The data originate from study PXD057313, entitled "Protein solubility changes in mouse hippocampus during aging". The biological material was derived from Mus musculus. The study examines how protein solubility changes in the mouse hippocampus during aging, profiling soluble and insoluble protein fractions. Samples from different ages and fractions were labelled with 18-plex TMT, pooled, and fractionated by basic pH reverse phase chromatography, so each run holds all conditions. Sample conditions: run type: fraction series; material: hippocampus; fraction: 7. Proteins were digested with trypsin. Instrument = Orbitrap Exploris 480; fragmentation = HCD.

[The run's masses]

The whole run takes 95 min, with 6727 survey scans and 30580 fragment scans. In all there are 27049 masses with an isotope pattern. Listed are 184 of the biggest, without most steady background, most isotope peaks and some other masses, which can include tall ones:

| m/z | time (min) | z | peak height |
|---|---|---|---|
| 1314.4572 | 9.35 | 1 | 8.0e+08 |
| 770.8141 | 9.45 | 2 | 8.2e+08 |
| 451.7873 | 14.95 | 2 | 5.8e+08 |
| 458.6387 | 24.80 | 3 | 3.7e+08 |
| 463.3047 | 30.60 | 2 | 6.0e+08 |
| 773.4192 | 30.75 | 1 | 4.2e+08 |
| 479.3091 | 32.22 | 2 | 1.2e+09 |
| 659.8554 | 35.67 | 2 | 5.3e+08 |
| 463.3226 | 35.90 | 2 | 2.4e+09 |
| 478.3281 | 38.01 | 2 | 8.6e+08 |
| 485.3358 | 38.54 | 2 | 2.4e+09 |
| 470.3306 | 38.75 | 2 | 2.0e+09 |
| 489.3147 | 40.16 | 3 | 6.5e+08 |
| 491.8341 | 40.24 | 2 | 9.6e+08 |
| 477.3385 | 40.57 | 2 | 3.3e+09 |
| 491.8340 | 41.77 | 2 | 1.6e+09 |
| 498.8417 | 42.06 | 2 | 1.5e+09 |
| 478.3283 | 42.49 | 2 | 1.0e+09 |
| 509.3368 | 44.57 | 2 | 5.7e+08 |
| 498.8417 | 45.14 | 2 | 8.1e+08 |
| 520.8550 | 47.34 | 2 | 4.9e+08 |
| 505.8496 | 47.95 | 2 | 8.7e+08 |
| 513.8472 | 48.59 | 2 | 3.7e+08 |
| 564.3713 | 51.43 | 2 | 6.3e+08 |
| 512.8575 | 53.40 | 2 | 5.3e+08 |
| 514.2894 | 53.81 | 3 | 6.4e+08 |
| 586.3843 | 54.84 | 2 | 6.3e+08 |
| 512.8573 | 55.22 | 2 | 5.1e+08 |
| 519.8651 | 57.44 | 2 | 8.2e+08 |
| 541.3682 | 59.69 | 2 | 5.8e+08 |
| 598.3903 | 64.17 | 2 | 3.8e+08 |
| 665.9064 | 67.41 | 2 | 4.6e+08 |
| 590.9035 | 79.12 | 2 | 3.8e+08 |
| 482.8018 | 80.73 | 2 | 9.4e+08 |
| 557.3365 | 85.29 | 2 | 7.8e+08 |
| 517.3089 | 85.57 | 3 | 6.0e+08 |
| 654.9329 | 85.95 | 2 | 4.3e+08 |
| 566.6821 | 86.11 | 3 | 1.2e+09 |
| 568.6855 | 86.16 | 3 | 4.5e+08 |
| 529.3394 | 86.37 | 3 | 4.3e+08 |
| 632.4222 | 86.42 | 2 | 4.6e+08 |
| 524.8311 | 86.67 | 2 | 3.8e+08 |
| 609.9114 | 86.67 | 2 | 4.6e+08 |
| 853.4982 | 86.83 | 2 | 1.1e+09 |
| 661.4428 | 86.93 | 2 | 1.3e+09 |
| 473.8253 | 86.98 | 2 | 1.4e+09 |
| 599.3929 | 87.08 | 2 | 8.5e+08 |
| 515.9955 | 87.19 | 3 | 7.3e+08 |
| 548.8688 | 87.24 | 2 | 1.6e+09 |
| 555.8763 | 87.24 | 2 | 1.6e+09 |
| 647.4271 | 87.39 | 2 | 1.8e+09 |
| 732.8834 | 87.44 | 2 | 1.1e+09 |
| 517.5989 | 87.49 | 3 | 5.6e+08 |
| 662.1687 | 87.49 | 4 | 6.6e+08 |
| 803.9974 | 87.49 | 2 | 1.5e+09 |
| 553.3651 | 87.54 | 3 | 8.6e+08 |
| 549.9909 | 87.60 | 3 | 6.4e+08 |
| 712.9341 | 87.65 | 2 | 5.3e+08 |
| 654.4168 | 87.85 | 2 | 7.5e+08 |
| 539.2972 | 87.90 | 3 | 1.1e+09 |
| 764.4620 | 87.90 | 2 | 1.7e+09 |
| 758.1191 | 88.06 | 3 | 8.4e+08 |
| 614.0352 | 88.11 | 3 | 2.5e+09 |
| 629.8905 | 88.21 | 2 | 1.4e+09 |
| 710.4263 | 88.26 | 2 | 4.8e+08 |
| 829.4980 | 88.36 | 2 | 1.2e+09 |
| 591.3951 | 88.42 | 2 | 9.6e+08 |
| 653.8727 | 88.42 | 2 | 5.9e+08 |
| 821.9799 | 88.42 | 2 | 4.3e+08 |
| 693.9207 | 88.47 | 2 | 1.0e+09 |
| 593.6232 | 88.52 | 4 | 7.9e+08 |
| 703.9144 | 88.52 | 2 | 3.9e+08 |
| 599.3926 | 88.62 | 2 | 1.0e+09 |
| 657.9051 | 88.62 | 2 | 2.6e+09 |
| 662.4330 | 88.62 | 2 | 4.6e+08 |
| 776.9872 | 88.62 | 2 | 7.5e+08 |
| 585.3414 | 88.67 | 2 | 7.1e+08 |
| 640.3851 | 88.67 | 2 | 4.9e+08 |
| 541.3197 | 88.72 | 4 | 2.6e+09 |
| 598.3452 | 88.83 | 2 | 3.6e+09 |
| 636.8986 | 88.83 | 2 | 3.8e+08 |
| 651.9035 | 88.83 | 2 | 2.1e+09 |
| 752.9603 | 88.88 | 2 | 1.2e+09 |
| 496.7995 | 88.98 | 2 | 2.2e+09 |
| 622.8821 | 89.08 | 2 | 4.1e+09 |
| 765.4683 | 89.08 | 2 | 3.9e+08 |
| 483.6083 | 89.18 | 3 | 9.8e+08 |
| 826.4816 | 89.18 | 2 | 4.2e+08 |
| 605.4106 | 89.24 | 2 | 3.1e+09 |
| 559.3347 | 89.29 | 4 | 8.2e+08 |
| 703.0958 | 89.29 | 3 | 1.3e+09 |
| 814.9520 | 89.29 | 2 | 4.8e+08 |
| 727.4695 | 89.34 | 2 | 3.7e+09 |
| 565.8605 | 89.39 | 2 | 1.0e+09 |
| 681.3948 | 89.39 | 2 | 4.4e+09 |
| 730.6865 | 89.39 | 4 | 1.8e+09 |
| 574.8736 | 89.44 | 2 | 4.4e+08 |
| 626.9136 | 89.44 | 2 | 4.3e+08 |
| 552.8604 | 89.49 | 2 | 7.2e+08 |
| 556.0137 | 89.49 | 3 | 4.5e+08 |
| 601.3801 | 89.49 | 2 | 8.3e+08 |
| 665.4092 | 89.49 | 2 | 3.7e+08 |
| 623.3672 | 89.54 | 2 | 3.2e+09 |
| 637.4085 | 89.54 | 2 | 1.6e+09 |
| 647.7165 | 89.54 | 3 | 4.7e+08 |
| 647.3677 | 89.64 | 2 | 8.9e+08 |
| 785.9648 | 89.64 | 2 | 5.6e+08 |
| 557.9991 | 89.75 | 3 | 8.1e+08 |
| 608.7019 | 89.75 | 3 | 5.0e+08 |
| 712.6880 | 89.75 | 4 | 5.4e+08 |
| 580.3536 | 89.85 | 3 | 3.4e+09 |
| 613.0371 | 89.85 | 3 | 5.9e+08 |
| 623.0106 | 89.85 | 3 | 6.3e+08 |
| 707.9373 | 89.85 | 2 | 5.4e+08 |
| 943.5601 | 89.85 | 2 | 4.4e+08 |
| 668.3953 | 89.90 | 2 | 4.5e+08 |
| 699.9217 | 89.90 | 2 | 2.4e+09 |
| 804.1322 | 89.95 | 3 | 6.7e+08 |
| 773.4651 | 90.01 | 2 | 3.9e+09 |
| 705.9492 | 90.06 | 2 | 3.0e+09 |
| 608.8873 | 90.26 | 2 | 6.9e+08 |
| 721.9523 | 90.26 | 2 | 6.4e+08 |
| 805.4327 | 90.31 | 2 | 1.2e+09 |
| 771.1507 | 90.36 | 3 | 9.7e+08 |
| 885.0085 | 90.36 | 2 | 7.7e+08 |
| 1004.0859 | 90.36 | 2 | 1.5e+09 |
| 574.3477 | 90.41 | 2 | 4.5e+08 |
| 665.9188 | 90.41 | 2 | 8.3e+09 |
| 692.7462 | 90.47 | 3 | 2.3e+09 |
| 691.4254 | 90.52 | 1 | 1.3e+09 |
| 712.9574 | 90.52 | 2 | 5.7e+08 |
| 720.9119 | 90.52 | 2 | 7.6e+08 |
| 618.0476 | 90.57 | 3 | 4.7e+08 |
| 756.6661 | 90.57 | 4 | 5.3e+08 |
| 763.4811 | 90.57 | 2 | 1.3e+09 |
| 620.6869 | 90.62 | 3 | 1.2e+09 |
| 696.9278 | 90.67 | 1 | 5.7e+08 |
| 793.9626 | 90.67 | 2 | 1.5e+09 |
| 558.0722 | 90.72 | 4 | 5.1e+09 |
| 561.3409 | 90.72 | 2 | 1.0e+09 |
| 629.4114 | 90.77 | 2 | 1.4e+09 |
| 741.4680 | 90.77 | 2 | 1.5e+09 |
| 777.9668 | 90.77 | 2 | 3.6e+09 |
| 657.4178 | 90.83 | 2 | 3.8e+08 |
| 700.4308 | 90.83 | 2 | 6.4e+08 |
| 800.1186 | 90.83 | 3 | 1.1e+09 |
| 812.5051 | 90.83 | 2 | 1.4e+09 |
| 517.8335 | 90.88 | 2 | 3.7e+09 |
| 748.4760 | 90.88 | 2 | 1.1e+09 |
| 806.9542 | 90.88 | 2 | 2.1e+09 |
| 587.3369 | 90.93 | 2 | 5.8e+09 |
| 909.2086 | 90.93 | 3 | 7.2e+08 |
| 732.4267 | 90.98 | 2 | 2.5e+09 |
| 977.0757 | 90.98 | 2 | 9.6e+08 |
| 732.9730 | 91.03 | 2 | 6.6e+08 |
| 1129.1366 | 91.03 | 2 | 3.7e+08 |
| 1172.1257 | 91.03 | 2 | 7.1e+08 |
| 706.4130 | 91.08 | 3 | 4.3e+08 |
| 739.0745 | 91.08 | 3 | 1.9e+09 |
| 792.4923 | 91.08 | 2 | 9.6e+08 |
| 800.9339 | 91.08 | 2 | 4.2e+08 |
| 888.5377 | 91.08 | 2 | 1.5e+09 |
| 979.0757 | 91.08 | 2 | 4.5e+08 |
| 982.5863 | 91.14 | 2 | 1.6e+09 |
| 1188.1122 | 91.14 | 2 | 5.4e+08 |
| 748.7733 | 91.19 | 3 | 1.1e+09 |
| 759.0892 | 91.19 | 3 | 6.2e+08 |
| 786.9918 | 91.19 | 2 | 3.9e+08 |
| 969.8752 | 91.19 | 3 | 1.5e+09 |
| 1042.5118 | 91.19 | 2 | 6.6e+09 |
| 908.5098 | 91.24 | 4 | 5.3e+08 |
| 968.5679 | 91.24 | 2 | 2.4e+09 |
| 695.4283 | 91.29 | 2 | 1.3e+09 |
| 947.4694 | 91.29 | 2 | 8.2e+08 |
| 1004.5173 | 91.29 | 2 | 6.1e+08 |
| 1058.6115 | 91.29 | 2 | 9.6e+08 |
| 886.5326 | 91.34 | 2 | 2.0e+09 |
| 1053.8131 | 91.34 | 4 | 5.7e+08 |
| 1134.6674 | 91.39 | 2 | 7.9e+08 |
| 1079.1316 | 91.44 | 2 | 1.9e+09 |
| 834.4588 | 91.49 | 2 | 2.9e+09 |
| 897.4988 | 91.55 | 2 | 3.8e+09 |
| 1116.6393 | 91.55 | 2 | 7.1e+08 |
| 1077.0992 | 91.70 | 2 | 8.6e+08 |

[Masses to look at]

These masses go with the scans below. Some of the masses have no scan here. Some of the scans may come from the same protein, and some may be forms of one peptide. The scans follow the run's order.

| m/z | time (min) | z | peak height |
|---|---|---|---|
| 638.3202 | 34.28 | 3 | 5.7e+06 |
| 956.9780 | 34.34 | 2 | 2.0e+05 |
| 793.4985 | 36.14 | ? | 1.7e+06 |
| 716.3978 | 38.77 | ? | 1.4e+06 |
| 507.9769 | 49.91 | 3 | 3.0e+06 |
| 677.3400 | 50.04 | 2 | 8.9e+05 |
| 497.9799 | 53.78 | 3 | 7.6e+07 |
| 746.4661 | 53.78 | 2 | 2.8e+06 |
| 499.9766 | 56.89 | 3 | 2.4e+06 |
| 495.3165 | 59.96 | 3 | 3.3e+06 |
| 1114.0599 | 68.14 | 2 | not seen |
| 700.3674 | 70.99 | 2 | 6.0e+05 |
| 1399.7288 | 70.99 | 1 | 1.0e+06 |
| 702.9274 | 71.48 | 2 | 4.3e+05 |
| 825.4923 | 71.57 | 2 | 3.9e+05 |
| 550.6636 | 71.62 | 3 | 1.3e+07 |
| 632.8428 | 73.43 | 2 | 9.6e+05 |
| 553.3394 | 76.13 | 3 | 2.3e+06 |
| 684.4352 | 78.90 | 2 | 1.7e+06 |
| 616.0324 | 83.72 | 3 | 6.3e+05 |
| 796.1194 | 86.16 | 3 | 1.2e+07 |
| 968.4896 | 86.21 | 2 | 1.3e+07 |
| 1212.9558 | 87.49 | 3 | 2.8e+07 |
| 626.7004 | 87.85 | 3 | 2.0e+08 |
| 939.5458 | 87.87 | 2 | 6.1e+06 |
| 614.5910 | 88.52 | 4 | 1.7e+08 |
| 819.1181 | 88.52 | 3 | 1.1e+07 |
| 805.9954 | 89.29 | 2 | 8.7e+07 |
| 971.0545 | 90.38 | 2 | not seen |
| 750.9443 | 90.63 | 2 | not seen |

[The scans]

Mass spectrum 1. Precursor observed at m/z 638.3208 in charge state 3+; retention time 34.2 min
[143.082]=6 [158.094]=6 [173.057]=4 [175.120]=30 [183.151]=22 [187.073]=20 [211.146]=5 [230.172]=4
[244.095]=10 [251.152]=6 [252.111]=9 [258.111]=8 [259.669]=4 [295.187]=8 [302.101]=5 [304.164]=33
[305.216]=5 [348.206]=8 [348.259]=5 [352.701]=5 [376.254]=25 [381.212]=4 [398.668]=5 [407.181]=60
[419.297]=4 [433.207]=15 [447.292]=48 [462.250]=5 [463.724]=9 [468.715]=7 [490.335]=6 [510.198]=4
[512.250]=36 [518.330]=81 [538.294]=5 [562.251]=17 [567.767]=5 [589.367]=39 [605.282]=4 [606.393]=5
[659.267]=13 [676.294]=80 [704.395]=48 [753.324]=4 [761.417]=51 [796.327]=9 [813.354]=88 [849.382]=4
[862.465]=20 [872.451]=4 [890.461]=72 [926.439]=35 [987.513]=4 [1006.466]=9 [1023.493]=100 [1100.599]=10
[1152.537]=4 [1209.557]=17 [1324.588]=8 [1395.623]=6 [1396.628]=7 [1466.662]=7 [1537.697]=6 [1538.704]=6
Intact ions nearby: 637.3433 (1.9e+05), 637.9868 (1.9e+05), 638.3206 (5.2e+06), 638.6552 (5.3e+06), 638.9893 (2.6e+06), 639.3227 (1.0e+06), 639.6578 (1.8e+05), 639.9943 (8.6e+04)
Peak labels:
ion	m/z
y1	175.120
y2	304.164
y3	433.207
y4	562.251
y5	676.294
y6	813.354
y6²⁺	407.181
y7	926.439
y7²⁺	463.724
y8	1023.493
y8²⁺	512.250
y9	1152.537
y10	1209.557
y10²⁺	605.282
y11	1324.588
y12	1395.623
y13	1466.662
y14	1537.697
b1	376.254
b2	447.292
b3	518.330
b4	589.367
b5	704.395
b6	761.417
b7	890.461
b8	987.513
b9	1100.599
y1-NH3	158.094
y5-NH3	659.267
y6-NH3	796.327
y6-NH3²⁺	398.668
y8-NH3	1006.466
y9-H2O²⁺	567.767
b7-H2O	872.451
a1	348.259
a2	419.297
a3	490.335
a7	862.465
internal AA	143.082
internal DG	173.057
internal PL-CO	183.151
internal AD	187.073
internal PL	211.146
internal NE	244.095
internal LH	251.152
internal HN	252.111
internal AAD	258.111
internal DGE	302.101
internal PLH	348.206
internal PLHN	462.250
internal HNEE	510.198
cleaved tag	305.216
y12 isotope	1396.628
y14 isotope	1538.704
ID: [TMTpro]-AAAADGEPLHNEEER
Confidence in the match: 99%

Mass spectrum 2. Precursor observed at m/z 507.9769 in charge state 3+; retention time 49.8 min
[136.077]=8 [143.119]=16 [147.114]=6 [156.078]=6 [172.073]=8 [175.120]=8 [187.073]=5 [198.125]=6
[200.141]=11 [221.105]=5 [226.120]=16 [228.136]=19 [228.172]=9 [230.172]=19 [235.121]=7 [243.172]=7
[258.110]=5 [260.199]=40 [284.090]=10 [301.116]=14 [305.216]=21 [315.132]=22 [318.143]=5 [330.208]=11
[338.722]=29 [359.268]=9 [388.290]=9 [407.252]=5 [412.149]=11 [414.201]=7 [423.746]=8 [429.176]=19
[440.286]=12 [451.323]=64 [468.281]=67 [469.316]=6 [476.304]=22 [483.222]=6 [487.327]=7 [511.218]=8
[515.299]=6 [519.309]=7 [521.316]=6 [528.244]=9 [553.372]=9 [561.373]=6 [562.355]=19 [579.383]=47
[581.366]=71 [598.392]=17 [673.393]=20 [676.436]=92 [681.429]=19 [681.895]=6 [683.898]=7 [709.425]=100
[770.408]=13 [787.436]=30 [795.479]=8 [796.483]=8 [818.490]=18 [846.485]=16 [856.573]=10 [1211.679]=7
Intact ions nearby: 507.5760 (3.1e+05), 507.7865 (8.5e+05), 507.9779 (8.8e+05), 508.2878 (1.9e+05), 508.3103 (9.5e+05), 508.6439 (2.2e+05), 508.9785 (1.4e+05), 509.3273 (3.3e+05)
Peak labels:
ion	m/z
y1	451.323
y2	579.383
y3	676.436
y3²⁺	338.722
y4²⁺	407.252
b1	468.281
b2	581.366
b3	709.425
b4	846.485
b4²⁺	423.746
y2-H2O	561.373
y2-NH3	562.355
y3-NH3²⁺	330.208
y6-NH3²⁺	519.309
a1	440.286
a2	553.372
a3	681.429
a4	818.490
internal PQ-CO	198.125
internal PQ	226.120
internal HP	235.121
imm Y	136.077
cleaved tag	305.216
ID: [TMTpro]-YLQHPQK[TMTpro]
Confidence in the match: 99%

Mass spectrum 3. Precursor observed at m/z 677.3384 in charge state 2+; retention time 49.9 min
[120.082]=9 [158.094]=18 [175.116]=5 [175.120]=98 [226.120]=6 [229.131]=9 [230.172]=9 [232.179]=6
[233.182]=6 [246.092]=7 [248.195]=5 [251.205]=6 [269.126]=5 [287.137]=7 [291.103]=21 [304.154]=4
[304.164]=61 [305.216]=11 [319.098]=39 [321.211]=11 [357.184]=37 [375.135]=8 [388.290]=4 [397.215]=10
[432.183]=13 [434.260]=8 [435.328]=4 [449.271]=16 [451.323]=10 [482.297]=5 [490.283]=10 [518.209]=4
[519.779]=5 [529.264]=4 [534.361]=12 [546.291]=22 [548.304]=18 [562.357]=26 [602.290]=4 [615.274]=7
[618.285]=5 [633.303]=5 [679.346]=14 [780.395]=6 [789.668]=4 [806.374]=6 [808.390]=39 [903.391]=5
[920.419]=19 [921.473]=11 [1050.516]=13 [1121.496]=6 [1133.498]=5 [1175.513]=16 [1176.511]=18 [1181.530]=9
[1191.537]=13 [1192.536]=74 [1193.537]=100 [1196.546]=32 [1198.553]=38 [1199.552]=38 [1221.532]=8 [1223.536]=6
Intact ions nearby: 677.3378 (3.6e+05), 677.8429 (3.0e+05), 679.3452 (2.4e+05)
Peak labels:
ion	m/z
y1	175.120
y2	304.164
y4	546.291
y6	806.374
y7	920.419
b1	434.260
b2	548.304
b3	679.346
b4	808.390
b5	921.473
b6	1050.516
y1-NH3	158.094
y2-NH3	287.137
y4-NH3	529.264
y7-NH3	903.391
a4	780.395
internal NME	375.135
cleaved tag	305.216
ID: [TMTpro]-ENMEIEER
Confidence in the match: 99%

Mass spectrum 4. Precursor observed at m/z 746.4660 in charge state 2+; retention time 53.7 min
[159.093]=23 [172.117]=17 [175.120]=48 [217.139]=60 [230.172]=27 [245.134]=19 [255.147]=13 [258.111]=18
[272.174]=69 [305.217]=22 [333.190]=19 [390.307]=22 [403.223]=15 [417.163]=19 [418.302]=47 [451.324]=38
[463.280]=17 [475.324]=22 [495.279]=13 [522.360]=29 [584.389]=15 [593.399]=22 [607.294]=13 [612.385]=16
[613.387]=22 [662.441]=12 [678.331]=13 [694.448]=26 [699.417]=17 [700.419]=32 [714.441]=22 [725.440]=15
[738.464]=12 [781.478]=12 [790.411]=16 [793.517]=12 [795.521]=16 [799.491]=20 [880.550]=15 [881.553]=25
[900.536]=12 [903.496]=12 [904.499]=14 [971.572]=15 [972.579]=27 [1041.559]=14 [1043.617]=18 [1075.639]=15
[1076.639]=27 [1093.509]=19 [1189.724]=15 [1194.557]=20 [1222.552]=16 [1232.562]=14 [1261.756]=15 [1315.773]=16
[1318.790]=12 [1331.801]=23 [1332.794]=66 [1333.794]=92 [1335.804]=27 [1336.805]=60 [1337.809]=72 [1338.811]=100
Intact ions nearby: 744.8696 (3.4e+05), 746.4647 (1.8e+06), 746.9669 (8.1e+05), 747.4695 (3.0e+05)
Peak labels:
ion	m/z
y1	451.324
y2	522.360
y3	593.399
y4	694.448
y5	793.517
y6	880.550
b1	418.302
b2	475.324
b3	612.385
b4	699.417
a1	390.307
a3	584.389
cleaved tag	305.217
ID: [TMTpro]-LGHSVTAAK[TMTpro]
Confidence in the match: 99%

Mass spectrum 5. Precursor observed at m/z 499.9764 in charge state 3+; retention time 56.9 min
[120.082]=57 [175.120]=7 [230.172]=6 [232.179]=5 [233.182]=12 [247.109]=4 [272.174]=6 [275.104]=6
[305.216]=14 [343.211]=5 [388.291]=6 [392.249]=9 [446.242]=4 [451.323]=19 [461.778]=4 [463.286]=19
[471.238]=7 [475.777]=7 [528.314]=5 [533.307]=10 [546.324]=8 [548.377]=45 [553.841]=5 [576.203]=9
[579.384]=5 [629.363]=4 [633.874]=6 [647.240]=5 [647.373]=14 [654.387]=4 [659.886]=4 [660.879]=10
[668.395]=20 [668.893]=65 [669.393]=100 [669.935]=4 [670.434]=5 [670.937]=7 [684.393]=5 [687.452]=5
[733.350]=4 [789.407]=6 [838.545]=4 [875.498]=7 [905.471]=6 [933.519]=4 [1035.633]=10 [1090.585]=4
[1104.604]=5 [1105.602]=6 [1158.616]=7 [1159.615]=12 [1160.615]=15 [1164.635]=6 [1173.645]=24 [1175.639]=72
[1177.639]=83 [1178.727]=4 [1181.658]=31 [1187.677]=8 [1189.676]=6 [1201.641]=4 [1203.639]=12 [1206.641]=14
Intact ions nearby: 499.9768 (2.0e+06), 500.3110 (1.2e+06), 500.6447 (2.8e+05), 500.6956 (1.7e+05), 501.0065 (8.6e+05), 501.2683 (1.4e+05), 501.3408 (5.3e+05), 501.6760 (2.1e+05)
Peak labels:
ion	m/z
y1	451.323
y2	548.377
y6	1035.633
y7²⁺	553.841
b1	392.249
b2	463.286
b4	647.373
b6²⁺	475.777
y3-NH3	687.452
b4-H2O	629.363
b6-NH3	933.519
imm F	120.082
cleaved tag	305.216
ID: [TMTpro]-SAPSFRPK[TMTpro]
Confidence in the match: 98%

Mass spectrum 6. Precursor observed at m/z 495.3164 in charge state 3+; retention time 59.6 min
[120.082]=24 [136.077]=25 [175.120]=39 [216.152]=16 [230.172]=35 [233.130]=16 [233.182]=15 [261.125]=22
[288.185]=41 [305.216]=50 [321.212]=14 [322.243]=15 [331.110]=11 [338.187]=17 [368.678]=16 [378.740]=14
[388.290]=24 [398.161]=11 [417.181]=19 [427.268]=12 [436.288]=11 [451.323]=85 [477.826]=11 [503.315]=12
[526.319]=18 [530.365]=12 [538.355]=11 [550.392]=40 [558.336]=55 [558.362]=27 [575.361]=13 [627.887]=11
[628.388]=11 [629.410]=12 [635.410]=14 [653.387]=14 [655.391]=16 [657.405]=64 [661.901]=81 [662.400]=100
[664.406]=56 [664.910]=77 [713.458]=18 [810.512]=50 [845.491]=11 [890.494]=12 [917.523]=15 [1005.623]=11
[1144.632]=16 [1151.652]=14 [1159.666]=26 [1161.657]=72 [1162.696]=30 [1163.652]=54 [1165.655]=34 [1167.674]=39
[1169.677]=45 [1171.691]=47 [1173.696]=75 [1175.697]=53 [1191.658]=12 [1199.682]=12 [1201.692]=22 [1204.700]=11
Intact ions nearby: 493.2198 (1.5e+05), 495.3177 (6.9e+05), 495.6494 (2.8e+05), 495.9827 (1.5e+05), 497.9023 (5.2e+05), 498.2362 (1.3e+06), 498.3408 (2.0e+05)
Peak labels:
ion	m/z
y1	451.323
y2	550.392
y3	713.458
y4	810.512
b2	575.361
b2²⁺	288.185
b2-NH3	558.336
b3-NH3	657.405
b5-NH3	917.523
imm Y	136.077
cleaved tag	305.216
ID: [TMTpro]-NRVPYVK[TMTpro]
Confidence in the match: 99%

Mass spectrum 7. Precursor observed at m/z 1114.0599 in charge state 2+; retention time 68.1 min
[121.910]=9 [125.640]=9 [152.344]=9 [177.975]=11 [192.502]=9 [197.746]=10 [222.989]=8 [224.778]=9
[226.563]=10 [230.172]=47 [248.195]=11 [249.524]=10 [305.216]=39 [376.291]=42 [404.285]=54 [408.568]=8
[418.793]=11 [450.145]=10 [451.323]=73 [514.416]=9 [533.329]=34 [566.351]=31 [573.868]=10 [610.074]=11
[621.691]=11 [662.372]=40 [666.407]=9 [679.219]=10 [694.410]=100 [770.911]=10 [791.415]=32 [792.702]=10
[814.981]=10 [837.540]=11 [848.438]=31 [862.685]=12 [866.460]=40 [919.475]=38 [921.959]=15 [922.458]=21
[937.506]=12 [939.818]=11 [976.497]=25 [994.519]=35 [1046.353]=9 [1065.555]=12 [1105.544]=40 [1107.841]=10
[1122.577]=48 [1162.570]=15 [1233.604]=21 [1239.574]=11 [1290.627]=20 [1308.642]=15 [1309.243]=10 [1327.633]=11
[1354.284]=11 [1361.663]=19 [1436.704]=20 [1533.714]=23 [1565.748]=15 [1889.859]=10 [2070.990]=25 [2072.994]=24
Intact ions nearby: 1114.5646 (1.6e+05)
Peak labels:
ion	m/z
y1	451.323
y2	566.351
y4	694.410
y6	866.460
y7	937.506
y8	994.519
y9	1065.555
y10	1122.577
y12	1308.642
y14	1436.704
y15	1565.748
b1	404.285
b2	533.329
b3	662.372
b4	791.415
b5	848.438
b6	919.475
b7	976.497
b8	1105.544
b9	1162.570
b10	1233.604
b11	1290.627
b12	1361.663
b14	1533.714
a1	376.291
cleaved tag	305.216
ID: [TMTpro]-VEEEGAGEGAGAGDGADK[TMTpro]
Confidence in the match: 99%

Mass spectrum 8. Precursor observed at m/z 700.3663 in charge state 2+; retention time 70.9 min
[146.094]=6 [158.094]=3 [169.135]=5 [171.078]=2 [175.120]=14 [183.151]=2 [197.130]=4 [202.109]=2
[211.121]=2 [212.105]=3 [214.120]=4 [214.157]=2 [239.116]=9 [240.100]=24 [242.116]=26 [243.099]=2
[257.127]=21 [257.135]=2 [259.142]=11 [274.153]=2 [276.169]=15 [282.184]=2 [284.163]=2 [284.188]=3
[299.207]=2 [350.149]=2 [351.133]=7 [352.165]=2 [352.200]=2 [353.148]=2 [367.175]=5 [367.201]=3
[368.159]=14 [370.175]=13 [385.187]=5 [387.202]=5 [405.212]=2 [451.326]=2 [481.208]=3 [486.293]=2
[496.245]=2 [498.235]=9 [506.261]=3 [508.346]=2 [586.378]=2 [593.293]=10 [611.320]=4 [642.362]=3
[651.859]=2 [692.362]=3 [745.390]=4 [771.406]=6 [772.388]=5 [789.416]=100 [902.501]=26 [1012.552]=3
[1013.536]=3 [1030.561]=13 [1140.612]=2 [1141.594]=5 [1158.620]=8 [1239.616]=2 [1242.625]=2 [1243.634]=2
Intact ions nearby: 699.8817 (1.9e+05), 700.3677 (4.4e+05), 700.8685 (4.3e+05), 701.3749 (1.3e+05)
Peak labels:
ion	m/z
y1	175.120
y2	276.169
y3	405.212
y4	506.261
y5	593.293
y6	692.362
y7	789.416
y8	902.501
y9	1030.561
y10	1158.620
b2	242.116
b3	370.175
b4	498.235
b5	611.320
y1-NH3	158.094
y2-NH3	259.142
y3-H2O	387.202
y7-H2O	771.406
y7-NH3	772.388
y9-H2O	1012.552
y9-NH3	1013.536
y10-H2O	1140.612
y10-NH3	1141.594
b3-H2O	352.165
b3-NH3	353.148
b4-NH3	481.208
a2	214.120
internal PV-CO	169.135
internal PV	197.130
internal QQ	257.127
internal PVS	284.163
internal QQQ	385.187
ID: [Acetyl]-AQQQLPVSTETR
Confidence in the match: 99%

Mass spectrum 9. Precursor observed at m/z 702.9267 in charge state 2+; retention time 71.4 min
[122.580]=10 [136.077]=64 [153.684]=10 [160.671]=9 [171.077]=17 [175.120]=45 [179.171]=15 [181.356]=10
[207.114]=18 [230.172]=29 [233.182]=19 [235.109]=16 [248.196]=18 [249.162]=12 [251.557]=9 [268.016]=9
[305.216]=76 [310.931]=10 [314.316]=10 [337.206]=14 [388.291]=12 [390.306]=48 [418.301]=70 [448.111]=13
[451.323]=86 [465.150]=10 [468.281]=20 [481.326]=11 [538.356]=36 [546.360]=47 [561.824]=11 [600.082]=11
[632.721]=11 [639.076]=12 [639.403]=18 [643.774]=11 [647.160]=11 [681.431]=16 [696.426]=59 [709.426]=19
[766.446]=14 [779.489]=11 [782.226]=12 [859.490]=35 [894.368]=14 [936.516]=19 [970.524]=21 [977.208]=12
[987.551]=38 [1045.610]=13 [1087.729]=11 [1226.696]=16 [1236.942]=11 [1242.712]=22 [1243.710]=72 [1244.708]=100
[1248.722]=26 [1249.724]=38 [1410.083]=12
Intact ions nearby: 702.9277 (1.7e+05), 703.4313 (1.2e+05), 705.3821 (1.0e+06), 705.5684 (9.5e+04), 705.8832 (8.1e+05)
Peak labels:
ion	m/z
y1	451.323
y2	538.356
y3	639.403
y4	696.426
y5	859.490
y6	987.551
b1	418.301
b2	546.360
b3	709.426
b4	766.446
y6-NH3	970.524
b6-H2O	936.516
a1	390.306
a3	681.431
imm Y	136.077
cleaved tag	305.216
ID: [TMTpro]-IQYGTSK[TMTpro]
Confidence in the match: 99%

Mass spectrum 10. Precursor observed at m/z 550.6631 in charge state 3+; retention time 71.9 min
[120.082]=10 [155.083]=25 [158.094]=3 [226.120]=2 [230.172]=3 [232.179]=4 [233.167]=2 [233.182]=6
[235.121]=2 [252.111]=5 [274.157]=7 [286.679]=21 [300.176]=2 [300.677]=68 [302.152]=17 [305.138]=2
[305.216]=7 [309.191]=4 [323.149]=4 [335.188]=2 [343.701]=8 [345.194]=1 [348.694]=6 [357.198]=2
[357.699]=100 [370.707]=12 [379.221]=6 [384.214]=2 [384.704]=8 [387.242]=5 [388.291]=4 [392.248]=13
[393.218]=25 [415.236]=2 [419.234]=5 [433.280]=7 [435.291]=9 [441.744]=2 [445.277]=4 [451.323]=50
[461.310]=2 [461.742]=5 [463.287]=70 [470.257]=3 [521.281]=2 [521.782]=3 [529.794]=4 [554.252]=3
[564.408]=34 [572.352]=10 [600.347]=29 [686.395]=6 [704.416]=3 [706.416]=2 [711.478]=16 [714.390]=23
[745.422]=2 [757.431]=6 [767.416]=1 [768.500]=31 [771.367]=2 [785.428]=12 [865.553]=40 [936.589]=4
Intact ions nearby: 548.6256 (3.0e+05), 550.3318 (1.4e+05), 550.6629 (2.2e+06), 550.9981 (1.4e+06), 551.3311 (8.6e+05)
Peak labels:
ion	m/z
y1	451.323
y2	564.408
y3	711.478
y4	768.500
y5	865.553
y5²⁺	433.280
y6	936.589
b1	392.248
b2	463.287
b3	600.347
b3²⁺	300.677
b4	714.390
b4²⁺	357.699
b5	785.428
b5²⁺	393.218
b6²⁺	441.744
b7²⁺	470.257
b2-H2O	445.277
b4-H2O²⁺	348.694
b5-H2O	767.416
b5-H2O²⁺	384.214
b5-NH3²⁺	384.704
b7-NH3²⁺	461.742
a2	435.291
a3	572.352
a4	686.395
a5	757.431
internal PG	155.083
internal APG	226.120
internal HN	252.111
internal PGF	302.152
internal AHN	323.149
internal PGFL	415.236
imm F	120.082
cleaved tag	305.216
ID: [TMTpro]-SAHNAPGFLK[TMTpro]
Confidence in the match: 99%

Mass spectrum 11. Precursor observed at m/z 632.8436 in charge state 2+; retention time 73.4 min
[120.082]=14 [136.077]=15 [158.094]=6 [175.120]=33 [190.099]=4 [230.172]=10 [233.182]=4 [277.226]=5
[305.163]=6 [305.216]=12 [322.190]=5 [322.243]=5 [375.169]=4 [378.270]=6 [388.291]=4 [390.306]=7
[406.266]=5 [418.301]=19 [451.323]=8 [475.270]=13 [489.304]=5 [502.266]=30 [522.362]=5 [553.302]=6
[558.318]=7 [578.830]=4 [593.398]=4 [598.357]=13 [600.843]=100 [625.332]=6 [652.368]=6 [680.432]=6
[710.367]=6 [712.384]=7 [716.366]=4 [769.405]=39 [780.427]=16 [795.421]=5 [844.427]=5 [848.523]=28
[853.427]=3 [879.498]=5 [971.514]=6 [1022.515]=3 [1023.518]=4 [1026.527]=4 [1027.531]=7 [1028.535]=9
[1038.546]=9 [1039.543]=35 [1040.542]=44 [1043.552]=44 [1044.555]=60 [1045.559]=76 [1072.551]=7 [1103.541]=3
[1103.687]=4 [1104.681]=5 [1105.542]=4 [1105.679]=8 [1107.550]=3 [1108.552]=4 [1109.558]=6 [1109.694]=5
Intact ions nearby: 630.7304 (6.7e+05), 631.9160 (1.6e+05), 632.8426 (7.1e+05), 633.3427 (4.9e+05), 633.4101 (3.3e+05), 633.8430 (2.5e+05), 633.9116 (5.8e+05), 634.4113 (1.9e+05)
Peak labels:
ion	m/z
y1	175.120
y2	322.190
y5	712.384
b1	406.266
b2	553.302
b3	716.366
b4	844.427
y1-NH3	158.094
y2-NH3	305.163
y6-CH4SO	795.421
b2-CH4SO	489.304
b3-CH4SO	652.368
b4-CH4SO	780.427
b5-CH4SO	879.498
b6-H2O	1072.551
a1	378.270
p-CH4SO²⁺	600.843
imm F	120.082
imm Y	136.077
cleaved tag	305.216
ID: [TMTpro]-TM[Oxidation]YQVFR
Confidence in the match: 90%

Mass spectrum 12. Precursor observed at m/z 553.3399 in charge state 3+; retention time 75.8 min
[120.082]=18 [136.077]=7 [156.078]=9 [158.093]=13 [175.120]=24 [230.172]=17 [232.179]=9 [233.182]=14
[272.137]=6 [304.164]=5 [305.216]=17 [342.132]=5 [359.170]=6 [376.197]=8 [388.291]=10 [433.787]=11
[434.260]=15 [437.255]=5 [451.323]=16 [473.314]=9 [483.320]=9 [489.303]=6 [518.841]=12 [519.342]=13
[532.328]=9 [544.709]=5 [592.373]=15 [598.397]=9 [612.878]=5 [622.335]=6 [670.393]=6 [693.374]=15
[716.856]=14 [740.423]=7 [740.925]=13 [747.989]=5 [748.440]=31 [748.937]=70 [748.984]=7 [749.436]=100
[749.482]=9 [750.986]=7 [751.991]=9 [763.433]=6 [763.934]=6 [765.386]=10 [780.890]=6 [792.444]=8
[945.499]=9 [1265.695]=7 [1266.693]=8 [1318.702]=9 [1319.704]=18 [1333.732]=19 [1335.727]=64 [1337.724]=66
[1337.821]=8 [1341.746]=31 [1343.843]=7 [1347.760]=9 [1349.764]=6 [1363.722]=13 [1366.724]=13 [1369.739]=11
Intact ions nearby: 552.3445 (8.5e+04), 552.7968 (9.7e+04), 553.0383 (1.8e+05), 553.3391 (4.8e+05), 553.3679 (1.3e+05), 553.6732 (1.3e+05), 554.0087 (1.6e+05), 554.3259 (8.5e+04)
Peak labels:
ion	m/z
y1	175.120
y4	376.197
y6	622.335
y7	693.374
y8	792.444
y9²⁺	612.878
b1	434.260
b2²⁺	433.787
b3²⁺	483.320
b4²⁺	518.841
b5²⁺	592.373
y1-NH3	158.093
y3-NH3	272.137
y4-NH3	359.170
imm F	120.082
cleaved tag	305.216
b4²⁺ isotope	519.342
ID: [TMTpro]-EK[TMTpro]VAFVSGGR
Confidence in the match: 99%

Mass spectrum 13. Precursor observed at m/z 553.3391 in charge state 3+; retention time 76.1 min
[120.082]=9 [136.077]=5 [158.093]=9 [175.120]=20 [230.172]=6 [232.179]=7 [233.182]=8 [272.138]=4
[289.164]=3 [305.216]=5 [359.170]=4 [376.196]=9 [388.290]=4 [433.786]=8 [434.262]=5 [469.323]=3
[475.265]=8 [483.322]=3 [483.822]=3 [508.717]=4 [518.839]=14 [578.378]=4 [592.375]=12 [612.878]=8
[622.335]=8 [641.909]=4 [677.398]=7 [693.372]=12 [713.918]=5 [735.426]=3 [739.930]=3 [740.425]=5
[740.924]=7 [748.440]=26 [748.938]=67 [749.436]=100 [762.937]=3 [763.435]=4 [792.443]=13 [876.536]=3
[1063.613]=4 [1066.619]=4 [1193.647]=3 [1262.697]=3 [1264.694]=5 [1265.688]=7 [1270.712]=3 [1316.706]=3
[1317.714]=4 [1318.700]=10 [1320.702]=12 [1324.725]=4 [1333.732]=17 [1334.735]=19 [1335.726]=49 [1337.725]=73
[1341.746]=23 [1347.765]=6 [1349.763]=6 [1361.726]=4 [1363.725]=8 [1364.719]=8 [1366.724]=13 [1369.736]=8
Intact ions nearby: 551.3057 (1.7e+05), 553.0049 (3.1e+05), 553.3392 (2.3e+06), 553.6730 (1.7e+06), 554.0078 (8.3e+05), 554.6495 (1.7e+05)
Same precursor as scan 12 and at about the same time. Recurring here: that scan's b4²⁺, b5²⁺, y1, y4, y6, y7, y8 and y9²⁺.
Peak labels:
ion	m/z
y1	175.120
y3	289.164
y4	376.196
y5	475.265
y6	622.335
y7	693.372
y8	792.443
y9²⁺	612.878
b1	434.262
b2²⁺	433.786
b3²⁺	483.322
b4²⁺	518.839
b5²⁺	592.375
b6²⁺	641.909
y1-NH3	158.093
y3-NH3	272.138
y4-NH3	359.170
imm F	120.082
cleaved tag	305.216
b3²⁺ isotope	483.822
ID: [TMTpro]-EK[TMTpro]VAFVSGGR
Confidence in the match: 99%

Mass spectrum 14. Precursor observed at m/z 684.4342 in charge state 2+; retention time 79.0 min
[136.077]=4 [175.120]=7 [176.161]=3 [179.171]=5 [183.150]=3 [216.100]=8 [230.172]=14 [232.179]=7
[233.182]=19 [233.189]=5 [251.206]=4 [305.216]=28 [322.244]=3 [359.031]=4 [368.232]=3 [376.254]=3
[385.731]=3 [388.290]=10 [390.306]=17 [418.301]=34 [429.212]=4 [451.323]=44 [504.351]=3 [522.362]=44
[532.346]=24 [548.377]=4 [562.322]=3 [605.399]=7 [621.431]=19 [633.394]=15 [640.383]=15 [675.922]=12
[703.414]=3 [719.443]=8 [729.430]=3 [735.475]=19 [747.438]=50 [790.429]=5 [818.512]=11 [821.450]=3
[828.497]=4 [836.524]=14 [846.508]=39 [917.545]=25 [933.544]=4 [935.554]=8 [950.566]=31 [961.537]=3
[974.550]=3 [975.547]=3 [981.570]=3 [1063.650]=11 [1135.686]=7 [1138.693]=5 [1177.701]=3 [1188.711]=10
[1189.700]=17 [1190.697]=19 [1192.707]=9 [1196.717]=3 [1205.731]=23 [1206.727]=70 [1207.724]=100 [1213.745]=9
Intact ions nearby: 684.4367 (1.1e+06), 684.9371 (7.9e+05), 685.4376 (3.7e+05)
Peak labels:
ion	m/z
y1	451.323
y2	522.362
y3	621.431
y4	735.475
y5	836.524
y6	950.566
b1	418.301
b2	532.346
b3	633.394
b4	747.438
b5	846.508
b6	917.545
y5-H2O	818.512
y6-NH3	933.544
b4-H2O	729.430
b5-H2O	828.497
a1	390.306
a2	504.351
a3	605.399
a4	719.443
p-NH3²⁺	675.922
internal NT	216.100
internal NTNV	429.212
cleaved tag	305.216
ID: [TMTpro]-LNTNVAK[TMTpro]
Confidence in the match: 99%

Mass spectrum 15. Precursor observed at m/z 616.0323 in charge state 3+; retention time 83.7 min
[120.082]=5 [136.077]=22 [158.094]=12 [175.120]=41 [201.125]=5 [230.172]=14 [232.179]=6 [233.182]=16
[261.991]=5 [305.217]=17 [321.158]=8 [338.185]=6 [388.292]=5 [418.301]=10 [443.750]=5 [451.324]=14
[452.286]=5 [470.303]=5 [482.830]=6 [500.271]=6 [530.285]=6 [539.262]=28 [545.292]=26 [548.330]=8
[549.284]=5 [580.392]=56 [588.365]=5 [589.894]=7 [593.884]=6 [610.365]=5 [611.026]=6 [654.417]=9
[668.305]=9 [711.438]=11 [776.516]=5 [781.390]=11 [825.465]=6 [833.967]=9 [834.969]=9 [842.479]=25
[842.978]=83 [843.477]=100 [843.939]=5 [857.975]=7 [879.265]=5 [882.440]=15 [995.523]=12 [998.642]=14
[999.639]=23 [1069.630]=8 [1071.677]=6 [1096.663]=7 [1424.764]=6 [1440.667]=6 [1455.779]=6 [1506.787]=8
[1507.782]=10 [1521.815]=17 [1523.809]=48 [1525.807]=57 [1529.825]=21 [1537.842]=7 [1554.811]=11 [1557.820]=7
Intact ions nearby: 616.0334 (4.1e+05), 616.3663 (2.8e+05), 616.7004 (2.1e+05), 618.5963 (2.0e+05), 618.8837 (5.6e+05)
Peak labels:
ion	m/z
y1	175.120
y2	338.185
y5	539.262
y6	668.305
y7	781.390
y8	882.440
y9	995.523
b3²⁺	482.830
b5²⁺	589.894
b6²⁺	654.417
b8²⁺	711.438
y1-NH3	158.094
y2-NH3	321.158
imm Y	136.077
cleaved tag	305.217
ID: [TMTpro]-NK[TMTpro]LTLEGGSYR
Confidence in the match: 99%

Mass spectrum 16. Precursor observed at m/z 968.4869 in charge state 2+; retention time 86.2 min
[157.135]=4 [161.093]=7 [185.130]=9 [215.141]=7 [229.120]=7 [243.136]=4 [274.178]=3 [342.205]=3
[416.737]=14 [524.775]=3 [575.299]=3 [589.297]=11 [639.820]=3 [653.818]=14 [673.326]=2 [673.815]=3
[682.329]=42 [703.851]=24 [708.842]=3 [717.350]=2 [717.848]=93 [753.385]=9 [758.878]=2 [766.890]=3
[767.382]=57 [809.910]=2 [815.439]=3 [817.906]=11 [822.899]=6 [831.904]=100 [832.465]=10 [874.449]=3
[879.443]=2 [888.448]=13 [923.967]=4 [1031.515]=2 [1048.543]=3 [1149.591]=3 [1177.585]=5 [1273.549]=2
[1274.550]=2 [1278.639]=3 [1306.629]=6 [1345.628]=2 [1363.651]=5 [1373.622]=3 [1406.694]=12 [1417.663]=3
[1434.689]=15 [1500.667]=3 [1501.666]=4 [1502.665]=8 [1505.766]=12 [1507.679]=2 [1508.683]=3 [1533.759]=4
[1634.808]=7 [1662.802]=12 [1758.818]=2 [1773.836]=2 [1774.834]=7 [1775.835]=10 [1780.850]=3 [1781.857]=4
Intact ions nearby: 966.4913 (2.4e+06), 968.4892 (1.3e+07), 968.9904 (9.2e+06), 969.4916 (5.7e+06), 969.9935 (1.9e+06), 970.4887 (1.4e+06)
Peak labels:
ion	m/z
y2	161.093
y3	274.178
b5	832.465
b7	1048.543
b8	1177.585
b8²⁺	589.297
b9	1306.629
b9²⁺	653.818
b10	1363.651
b10²⁺	682.329
b11	1434.689
b11²⁺	717.848
b12	1533.759
b12²⁺	767.382
b13	1662.802
b13²⁺	831.904
b15²⁺	923.967
b5-NH3	815.439
b7-NH3	1031.515
b10-H2O	1345.628
b10-H2O²⁺	673.326
b10-NH3²⁺	673.815
b11-NH3	1417.663
b11-H2O²⁺	708.842
b13-H2O²⁺	822.899
b14-H2O²⁺	879.443
a8	1149.591
a9	1278.639
a11	1406.694
a12	1505.766
a13	1634.808
internal LA-CO	157.135
internal LA	185.130
internal EL-CO	215.141
internal VE	229.120
internal EL	243.136
internal VEL	342.205
ID: [TMTpro]-ANRADSEEEGAVELAA
Confidence in the match: 99%

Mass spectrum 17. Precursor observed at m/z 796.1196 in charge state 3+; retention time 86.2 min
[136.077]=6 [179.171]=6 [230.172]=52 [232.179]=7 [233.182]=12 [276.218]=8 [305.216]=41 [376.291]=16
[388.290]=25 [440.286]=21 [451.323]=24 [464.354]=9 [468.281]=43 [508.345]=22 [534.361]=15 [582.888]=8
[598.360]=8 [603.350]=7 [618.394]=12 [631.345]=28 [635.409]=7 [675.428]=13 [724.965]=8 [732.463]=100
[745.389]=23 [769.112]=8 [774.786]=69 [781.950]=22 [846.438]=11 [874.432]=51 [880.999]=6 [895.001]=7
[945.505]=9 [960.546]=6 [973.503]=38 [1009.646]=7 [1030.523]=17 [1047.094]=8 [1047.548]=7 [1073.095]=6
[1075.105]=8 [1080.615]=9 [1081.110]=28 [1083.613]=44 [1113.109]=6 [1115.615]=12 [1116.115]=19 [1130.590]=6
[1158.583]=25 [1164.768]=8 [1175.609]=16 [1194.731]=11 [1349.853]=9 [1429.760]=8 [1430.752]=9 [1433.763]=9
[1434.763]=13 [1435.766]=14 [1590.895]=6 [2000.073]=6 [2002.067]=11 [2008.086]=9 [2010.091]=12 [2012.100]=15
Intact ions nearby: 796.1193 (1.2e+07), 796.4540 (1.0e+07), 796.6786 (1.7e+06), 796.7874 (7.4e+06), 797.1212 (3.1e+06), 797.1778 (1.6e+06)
Peak labels:
ion	m/z
y1	451.323
y2	598.360
b1	468.281
b2	631.345
b3	745.389
b4	874.432
b5	973.503
b6	1030.523
b7	1158.583
b8	1590.895
b10²⁺	895.001
y2-CH4SO	534.361
y3-CH4SO	635.409
y4-CH4SO	732.463
y5-CH4SO	1164.768
y7-CH4SO	1349.853
a1	440.286
a2	603.350
a4	846.438
a5	945.505
a7	1130.590
p-CH4SO³⁺	774.786
internal GQK[TMTpro]	618.394
imm Y	136.077
cleaved tag	305.216
ID: [TMTpro]-YYNEVGQK[TMTpro]PTM[Oxidation]K[TMTpro]
Confidence in the match: 99%

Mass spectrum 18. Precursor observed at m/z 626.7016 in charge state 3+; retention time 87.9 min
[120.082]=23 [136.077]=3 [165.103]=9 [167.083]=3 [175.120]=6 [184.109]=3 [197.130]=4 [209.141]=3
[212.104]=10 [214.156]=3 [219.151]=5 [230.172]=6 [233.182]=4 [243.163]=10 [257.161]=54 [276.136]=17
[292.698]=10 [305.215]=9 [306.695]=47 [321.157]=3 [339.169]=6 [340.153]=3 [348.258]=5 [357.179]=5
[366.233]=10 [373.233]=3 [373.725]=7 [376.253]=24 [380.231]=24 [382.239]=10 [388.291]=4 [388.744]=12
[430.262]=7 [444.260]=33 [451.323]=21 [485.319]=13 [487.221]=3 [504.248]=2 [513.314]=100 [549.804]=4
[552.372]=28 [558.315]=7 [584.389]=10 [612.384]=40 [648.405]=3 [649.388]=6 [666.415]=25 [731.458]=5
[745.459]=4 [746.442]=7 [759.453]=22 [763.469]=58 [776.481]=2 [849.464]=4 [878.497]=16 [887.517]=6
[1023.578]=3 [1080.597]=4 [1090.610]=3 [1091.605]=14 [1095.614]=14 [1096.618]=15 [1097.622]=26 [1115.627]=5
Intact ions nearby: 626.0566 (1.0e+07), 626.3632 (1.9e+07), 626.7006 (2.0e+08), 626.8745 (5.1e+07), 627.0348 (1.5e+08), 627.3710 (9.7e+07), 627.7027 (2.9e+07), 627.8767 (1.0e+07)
Peak labels:
ion	m/z
y1	451.323
y2	552.372
y3	666.415
y4	763.469
y4²⁺	382.239
y5	878.497
b1	376.253
b2	513.314
b2²⁺	257.161
b3	612.384
b3²⁺	306.695
b4	759.453
b4²⁺	380.231
b5	887.517
b5²⁺	444.260
b7	1115.627
b7²⁺	558.315
y3-H2O	648.405
y3-NH3	649.388
y4-H2O	745.459
y4-NH3	746.442
y4-H2O²⁺	373.233
y4-NH3²⁺	373.725
b7-H2O	1097.622
b7-NH3²⁺	549.804
a1	348.258
a2	485.319
a3	584.389
a4	731.458
internal PN-CO	184.109
internal PN	212.104
internal FQ	276.136
internal QID	357.179
internal FQID	504.248
imm F	120.082
cleaved tag	305.215
ID: [TMTpro]-AHVFQIDPNTK[TMTpro]
Confidence in the match: 99%

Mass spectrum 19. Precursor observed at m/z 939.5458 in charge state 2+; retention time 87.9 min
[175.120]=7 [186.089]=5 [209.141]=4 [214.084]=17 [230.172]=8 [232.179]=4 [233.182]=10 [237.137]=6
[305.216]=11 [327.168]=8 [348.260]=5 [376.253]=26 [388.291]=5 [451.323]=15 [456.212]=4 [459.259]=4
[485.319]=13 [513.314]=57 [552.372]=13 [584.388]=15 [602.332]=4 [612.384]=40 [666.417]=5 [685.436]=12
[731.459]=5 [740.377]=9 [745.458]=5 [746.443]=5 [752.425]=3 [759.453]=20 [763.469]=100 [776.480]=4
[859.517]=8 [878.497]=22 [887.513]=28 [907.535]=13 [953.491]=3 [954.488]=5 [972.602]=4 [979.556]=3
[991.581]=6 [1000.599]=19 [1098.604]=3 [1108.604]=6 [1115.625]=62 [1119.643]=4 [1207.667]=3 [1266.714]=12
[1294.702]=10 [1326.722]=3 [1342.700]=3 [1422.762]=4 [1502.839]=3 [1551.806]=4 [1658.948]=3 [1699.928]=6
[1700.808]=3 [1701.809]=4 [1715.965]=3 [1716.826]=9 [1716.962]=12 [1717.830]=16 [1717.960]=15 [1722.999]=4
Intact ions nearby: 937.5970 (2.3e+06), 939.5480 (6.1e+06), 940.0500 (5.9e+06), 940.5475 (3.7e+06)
The same neutral mass as scan 18, in a different charge state and at about the same time. Recurring here: scan 18's b4, b5, b7, y1, y2, y3, y4 and y5.
Peak labels:
ion	m/z
y1	451.323
y2	552.372
y3	666.417
y4	763.469
y5	878.497
y6	991.581
y7	1119.643
y8	1266.714
y10	1502.839
b1	376.253
b2	513.314
b3	612.384
b4	759.453
b5	887.513
b6	1000.599
b7	1115.625
b9	1326.722
y4-H2O	745.458
y4-NH3	746.443
b7-NH3	1098.604
a1	348.260
a2	485.319
a3	584.388
a4	731.459
a5	859.517
a6	972.602
internal HV-CO	209.141
internal HV	237.137
cleaved tag	305.216
ID: [TMTpro]-AHVFQIDPNTK[TMTpro]
Confidence in the match: 99%

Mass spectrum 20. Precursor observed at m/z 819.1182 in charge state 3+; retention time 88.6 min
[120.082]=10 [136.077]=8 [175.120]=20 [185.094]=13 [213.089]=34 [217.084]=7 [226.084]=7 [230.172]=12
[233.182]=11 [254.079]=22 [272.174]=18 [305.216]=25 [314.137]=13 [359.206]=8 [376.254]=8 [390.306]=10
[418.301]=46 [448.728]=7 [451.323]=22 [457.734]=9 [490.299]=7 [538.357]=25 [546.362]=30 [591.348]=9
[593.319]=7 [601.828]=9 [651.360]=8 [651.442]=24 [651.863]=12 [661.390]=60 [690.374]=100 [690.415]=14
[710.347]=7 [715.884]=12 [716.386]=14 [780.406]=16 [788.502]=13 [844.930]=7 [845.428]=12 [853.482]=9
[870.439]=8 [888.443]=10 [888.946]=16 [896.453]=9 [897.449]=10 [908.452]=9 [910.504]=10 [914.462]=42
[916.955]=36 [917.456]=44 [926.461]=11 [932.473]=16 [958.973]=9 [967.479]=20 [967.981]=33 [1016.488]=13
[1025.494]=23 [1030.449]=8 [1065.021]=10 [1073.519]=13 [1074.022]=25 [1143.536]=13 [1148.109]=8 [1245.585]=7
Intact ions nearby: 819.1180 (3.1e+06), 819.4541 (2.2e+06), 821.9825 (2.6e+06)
Peak labels:
ion	m/z
y1	451.323
y2	538.357
y3	651.442
y4	788.502
b1	376.254
b2	490.299
b3	591.348
b4	690.415
b5	853.482
b6	910.504
imm F	120.082
imm Y	136.077
cleaved tag	305.216
ID: [TMTpro]-ANTVYGLGFSSEHHLSK[TMTpro]
Confidence in the match: 90%

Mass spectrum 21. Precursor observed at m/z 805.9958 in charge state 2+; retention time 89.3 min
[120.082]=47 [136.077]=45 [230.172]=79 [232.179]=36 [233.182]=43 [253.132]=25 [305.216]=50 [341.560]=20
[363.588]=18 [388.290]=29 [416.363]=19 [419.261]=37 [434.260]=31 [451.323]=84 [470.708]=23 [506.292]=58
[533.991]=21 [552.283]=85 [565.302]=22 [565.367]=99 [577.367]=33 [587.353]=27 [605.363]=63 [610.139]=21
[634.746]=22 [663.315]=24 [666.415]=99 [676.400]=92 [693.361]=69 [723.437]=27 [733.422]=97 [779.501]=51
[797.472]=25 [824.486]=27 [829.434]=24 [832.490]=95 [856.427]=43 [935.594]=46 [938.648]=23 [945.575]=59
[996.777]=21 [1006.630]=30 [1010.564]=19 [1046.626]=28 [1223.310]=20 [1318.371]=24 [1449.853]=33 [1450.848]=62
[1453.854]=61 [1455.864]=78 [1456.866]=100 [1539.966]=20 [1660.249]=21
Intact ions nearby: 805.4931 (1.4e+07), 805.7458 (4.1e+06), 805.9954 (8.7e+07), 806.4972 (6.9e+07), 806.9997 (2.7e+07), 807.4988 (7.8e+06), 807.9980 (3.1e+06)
Peak labels:
ion	m/z
y1	451.323
y2	565.367
y3	666.415
y4	779.501
y6	935.594
y7	1006.630
b1	419.261
b2	506.292
b3	605.363
b4	676.400
b5	733.422
b6	832.490
b7	945.575
b8	1046.626
b3-H2O	587.353
a3	577.367
cleaved tag	305.216
ID: [TMTpro]-NSVAGVLTNK[TMTpro]
Confidence in the match: 99%

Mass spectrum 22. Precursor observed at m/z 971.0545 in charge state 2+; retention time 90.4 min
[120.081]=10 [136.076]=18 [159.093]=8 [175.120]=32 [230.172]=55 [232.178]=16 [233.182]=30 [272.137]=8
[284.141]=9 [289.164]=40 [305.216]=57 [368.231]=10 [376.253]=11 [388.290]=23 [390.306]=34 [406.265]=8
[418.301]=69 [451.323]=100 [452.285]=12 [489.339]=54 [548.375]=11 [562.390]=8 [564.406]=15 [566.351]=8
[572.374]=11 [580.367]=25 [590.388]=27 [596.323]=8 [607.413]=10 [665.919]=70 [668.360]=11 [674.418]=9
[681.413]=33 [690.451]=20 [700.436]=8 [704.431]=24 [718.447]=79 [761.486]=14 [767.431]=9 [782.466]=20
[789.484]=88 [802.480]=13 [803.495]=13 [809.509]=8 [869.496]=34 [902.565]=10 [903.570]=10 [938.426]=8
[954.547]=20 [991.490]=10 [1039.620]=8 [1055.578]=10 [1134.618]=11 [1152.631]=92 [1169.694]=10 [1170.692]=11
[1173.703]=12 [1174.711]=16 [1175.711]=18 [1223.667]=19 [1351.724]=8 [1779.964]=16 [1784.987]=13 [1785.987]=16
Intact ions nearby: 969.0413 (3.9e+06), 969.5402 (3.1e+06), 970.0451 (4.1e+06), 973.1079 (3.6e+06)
Peak labels:
ion	m/z
y1	451.323
y2	580.367
y3	681.413
y4	782.466
y5	869.496
y6	1055.578
y7	1152.631
y8	1223.667
y9	1351.724
b1	418.301
b2	489.339
b3	590.388
b4	718.447
b5	789.484
y7-H2O	1134.618
b3-H2O	572.374
b4-H2O	700.436
a1	390.306
a3	562.390
a4	690.451
a5	761.486
internal PW	284.141
imm W	159.093
cleaved tag	305.216
ID: [TMTpro]-LATQAPWSTTEK[TMTpro]
Confidence in the match: 99%

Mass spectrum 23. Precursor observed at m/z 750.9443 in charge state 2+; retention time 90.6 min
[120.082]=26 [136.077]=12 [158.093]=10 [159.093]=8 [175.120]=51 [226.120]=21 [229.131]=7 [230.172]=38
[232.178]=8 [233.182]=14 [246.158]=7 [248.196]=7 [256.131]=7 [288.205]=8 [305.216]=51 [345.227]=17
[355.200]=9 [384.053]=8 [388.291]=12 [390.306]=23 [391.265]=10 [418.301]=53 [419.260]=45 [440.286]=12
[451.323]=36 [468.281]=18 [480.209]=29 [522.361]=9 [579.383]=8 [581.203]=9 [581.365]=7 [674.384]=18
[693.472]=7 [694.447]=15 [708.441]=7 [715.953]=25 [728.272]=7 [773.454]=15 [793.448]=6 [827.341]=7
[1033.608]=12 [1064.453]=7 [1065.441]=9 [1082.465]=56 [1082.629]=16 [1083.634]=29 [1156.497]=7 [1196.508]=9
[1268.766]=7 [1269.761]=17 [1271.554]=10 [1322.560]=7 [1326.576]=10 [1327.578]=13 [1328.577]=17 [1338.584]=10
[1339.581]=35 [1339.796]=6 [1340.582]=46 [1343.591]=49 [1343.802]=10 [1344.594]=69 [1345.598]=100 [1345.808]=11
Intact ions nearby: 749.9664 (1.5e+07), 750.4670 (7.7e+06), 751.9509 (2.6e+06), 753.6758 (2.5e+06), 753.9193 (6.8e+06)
Peak labels:
ion	m/z
y1	451.323
y2	522.361
y3	708.441
y6	1033.608
b1	468.281
b4	793.448
a1	440.286
imm Y	136.077
imm W	159.093
cleaved tag	305.216
ID: [TMTpro]-YPVEWAK[TMTpro]
Confidence in the match: 90%

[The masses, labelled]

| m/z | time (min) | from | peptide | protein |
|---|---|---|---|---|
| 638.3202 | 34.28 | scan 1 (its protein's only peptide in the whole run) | [TMTpro]-AAAADGEPLHNEEER | Ddrgk1 (rests on one peptide) |
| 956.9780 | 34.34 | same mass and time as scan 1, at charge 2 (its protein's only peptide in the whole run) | [TMTpro]-AAAADGEPLHNEEER | Ddrgk1 (rests on one peptide) |
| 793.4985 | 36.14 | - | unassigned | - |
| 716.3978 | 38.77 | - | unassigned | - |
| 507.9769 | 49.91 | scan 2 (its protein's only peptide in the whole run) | [TMTpro]-YLQHPQK[TMTpro] | Adgrg1 (rests on one peptide) |
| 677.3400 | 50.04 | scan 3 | [TMTpro]-ENMEIEER | Smarca1 |
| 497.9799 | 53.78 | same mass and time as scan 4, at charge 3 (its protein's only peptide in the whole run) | [TMTpro]-LGHSVTAAK[TMTpro] | Sfxn3 (rests on one peptide) |
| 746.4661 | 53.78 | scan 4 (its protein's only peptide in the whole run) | [TMTpro]-LGHSVTAAK[TMTpro] | Sfxn3 (rests on one peptide) |
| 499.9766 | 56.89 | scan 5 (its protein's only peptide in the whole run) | [TMTpro]-SAPSFRPK[TMTpro] | Dlg5 (rests on one peptide) |
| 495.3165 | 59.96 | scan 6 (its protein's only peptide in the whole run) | [TMTpro]-NRVPYVK[TMTpro] | Kif5c (or a close relative) (rests on one peptide) |
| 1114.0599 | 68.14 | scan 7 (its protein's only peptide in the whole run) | [TMTpro]-VEEEGAGEGAGAGDGADK[TMTpro] | Kcnj9 (rests on one peptide) |
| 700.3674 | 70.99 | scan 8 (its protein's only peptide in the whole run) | [Acetyl]-AQQQLPVSTETR | Dock9 (rests on one peptide) |
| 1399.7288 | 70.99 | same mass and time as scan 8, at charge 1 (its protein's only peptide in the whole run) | [Acetyl]-AQQQLPVSTETR | Dock9 (rests on one peptide) |
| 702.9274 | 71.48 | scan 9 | [TMTpro]-IQYGTSK[TMTpro] | Smarca1 |
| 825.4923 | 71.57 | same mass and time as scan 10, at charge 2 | [TMTpro]-SAHNAPGFLK[TMTpro] | Sorbs2 |
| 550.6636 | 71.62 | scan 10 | [TMTpro]-SAHNAPGFLK[TMTpro] | Sorbs2 |
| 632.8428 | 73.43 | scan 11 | [TMTpro]-TM[Oxidation]YQVFR | Acsl6 |
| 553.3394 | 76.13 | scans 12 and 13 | [TMTpro]-EK[TMTpro]VAFVSGGR | Kalrn |
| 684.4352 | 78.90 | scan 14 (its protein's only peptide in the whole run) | [TMTpro]-LNTNVAK[TMTpro] | Alpl (rests on one peptide) |
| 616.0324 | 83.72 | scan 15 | [TMTpro]-NK[TMTpro]LTLEGGSYR | Kalrn |
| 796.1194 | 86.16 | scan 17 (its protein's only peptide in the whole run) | [TMTpro]-YYNEVGQK[TMTpro]PTM[Oxidation]K[TMTpro] | Fech (rests on one peptide) |
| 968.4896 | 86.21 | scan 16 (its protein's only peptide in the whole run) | [TMTpro]-ANRADSEEEGAVELAA | Dync1i1 (rests on one peptide) |
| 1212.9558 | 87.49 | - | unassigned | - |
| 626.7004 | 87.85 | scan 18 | [TMTpro]-AHVFQIDPNTK[TMTpro] | Homer1 |
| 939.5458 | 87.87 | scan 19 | [TMTpro]-AHVFQIDPNTK[TMTpro] | Homer1 |
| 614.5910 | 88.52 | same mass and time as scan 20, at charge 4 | [TMTpro]-ANTVYGLGFSSEHHLSK[TMTpro] | Homer1 |
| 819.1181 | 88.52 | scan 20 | [TMTpro]-ANTVYGLGFSSEHHLSK[TMTpro] | Homer1 |
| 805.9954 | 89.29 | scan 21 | [TMTpro]-NSVAGVLTNK[TMTpro] | Zc2hc1a |
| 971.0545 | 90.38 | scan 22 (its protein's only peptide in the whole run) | [TMTpro]-LATQAPWSTTEK[TMTpro] | Itsn1 (rests on one peptide) |
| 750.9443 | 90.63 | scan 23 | [TMTpro]-YPVEWAK[TMTpro] | Zc2hc1a |

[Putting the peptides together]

- Scans 3 and 9: 2 peptides of SWI/SNF-related matrix-associated actin-dependent regulator of chromatin subfamily A member 1 (Smarca1, Q6PGB8). These scans cover residues 944-950 and 1018-1025 of its 1046 residues.
- Scans 12, 13 and 15: 2 peptides of Kalirin (Kalrn, A2CG49). These scans cover residues 23-32 and 1856-1866 of its 2964 residues.
- Scans 18, 19 and 20: 2 peptides of Homer protein homolog 1 (Homer1, Q9Z2Y3). These scans cover residues 11-21 and 82-98 of its 366 residues.
- Scans 21 and 23: 2 peptides of Zinc finger C2HC domain-containing protein 1A (Zc2hc1a, Q8BJH1). These scans cover residues 250-259 and 306-312 of its 324 residues.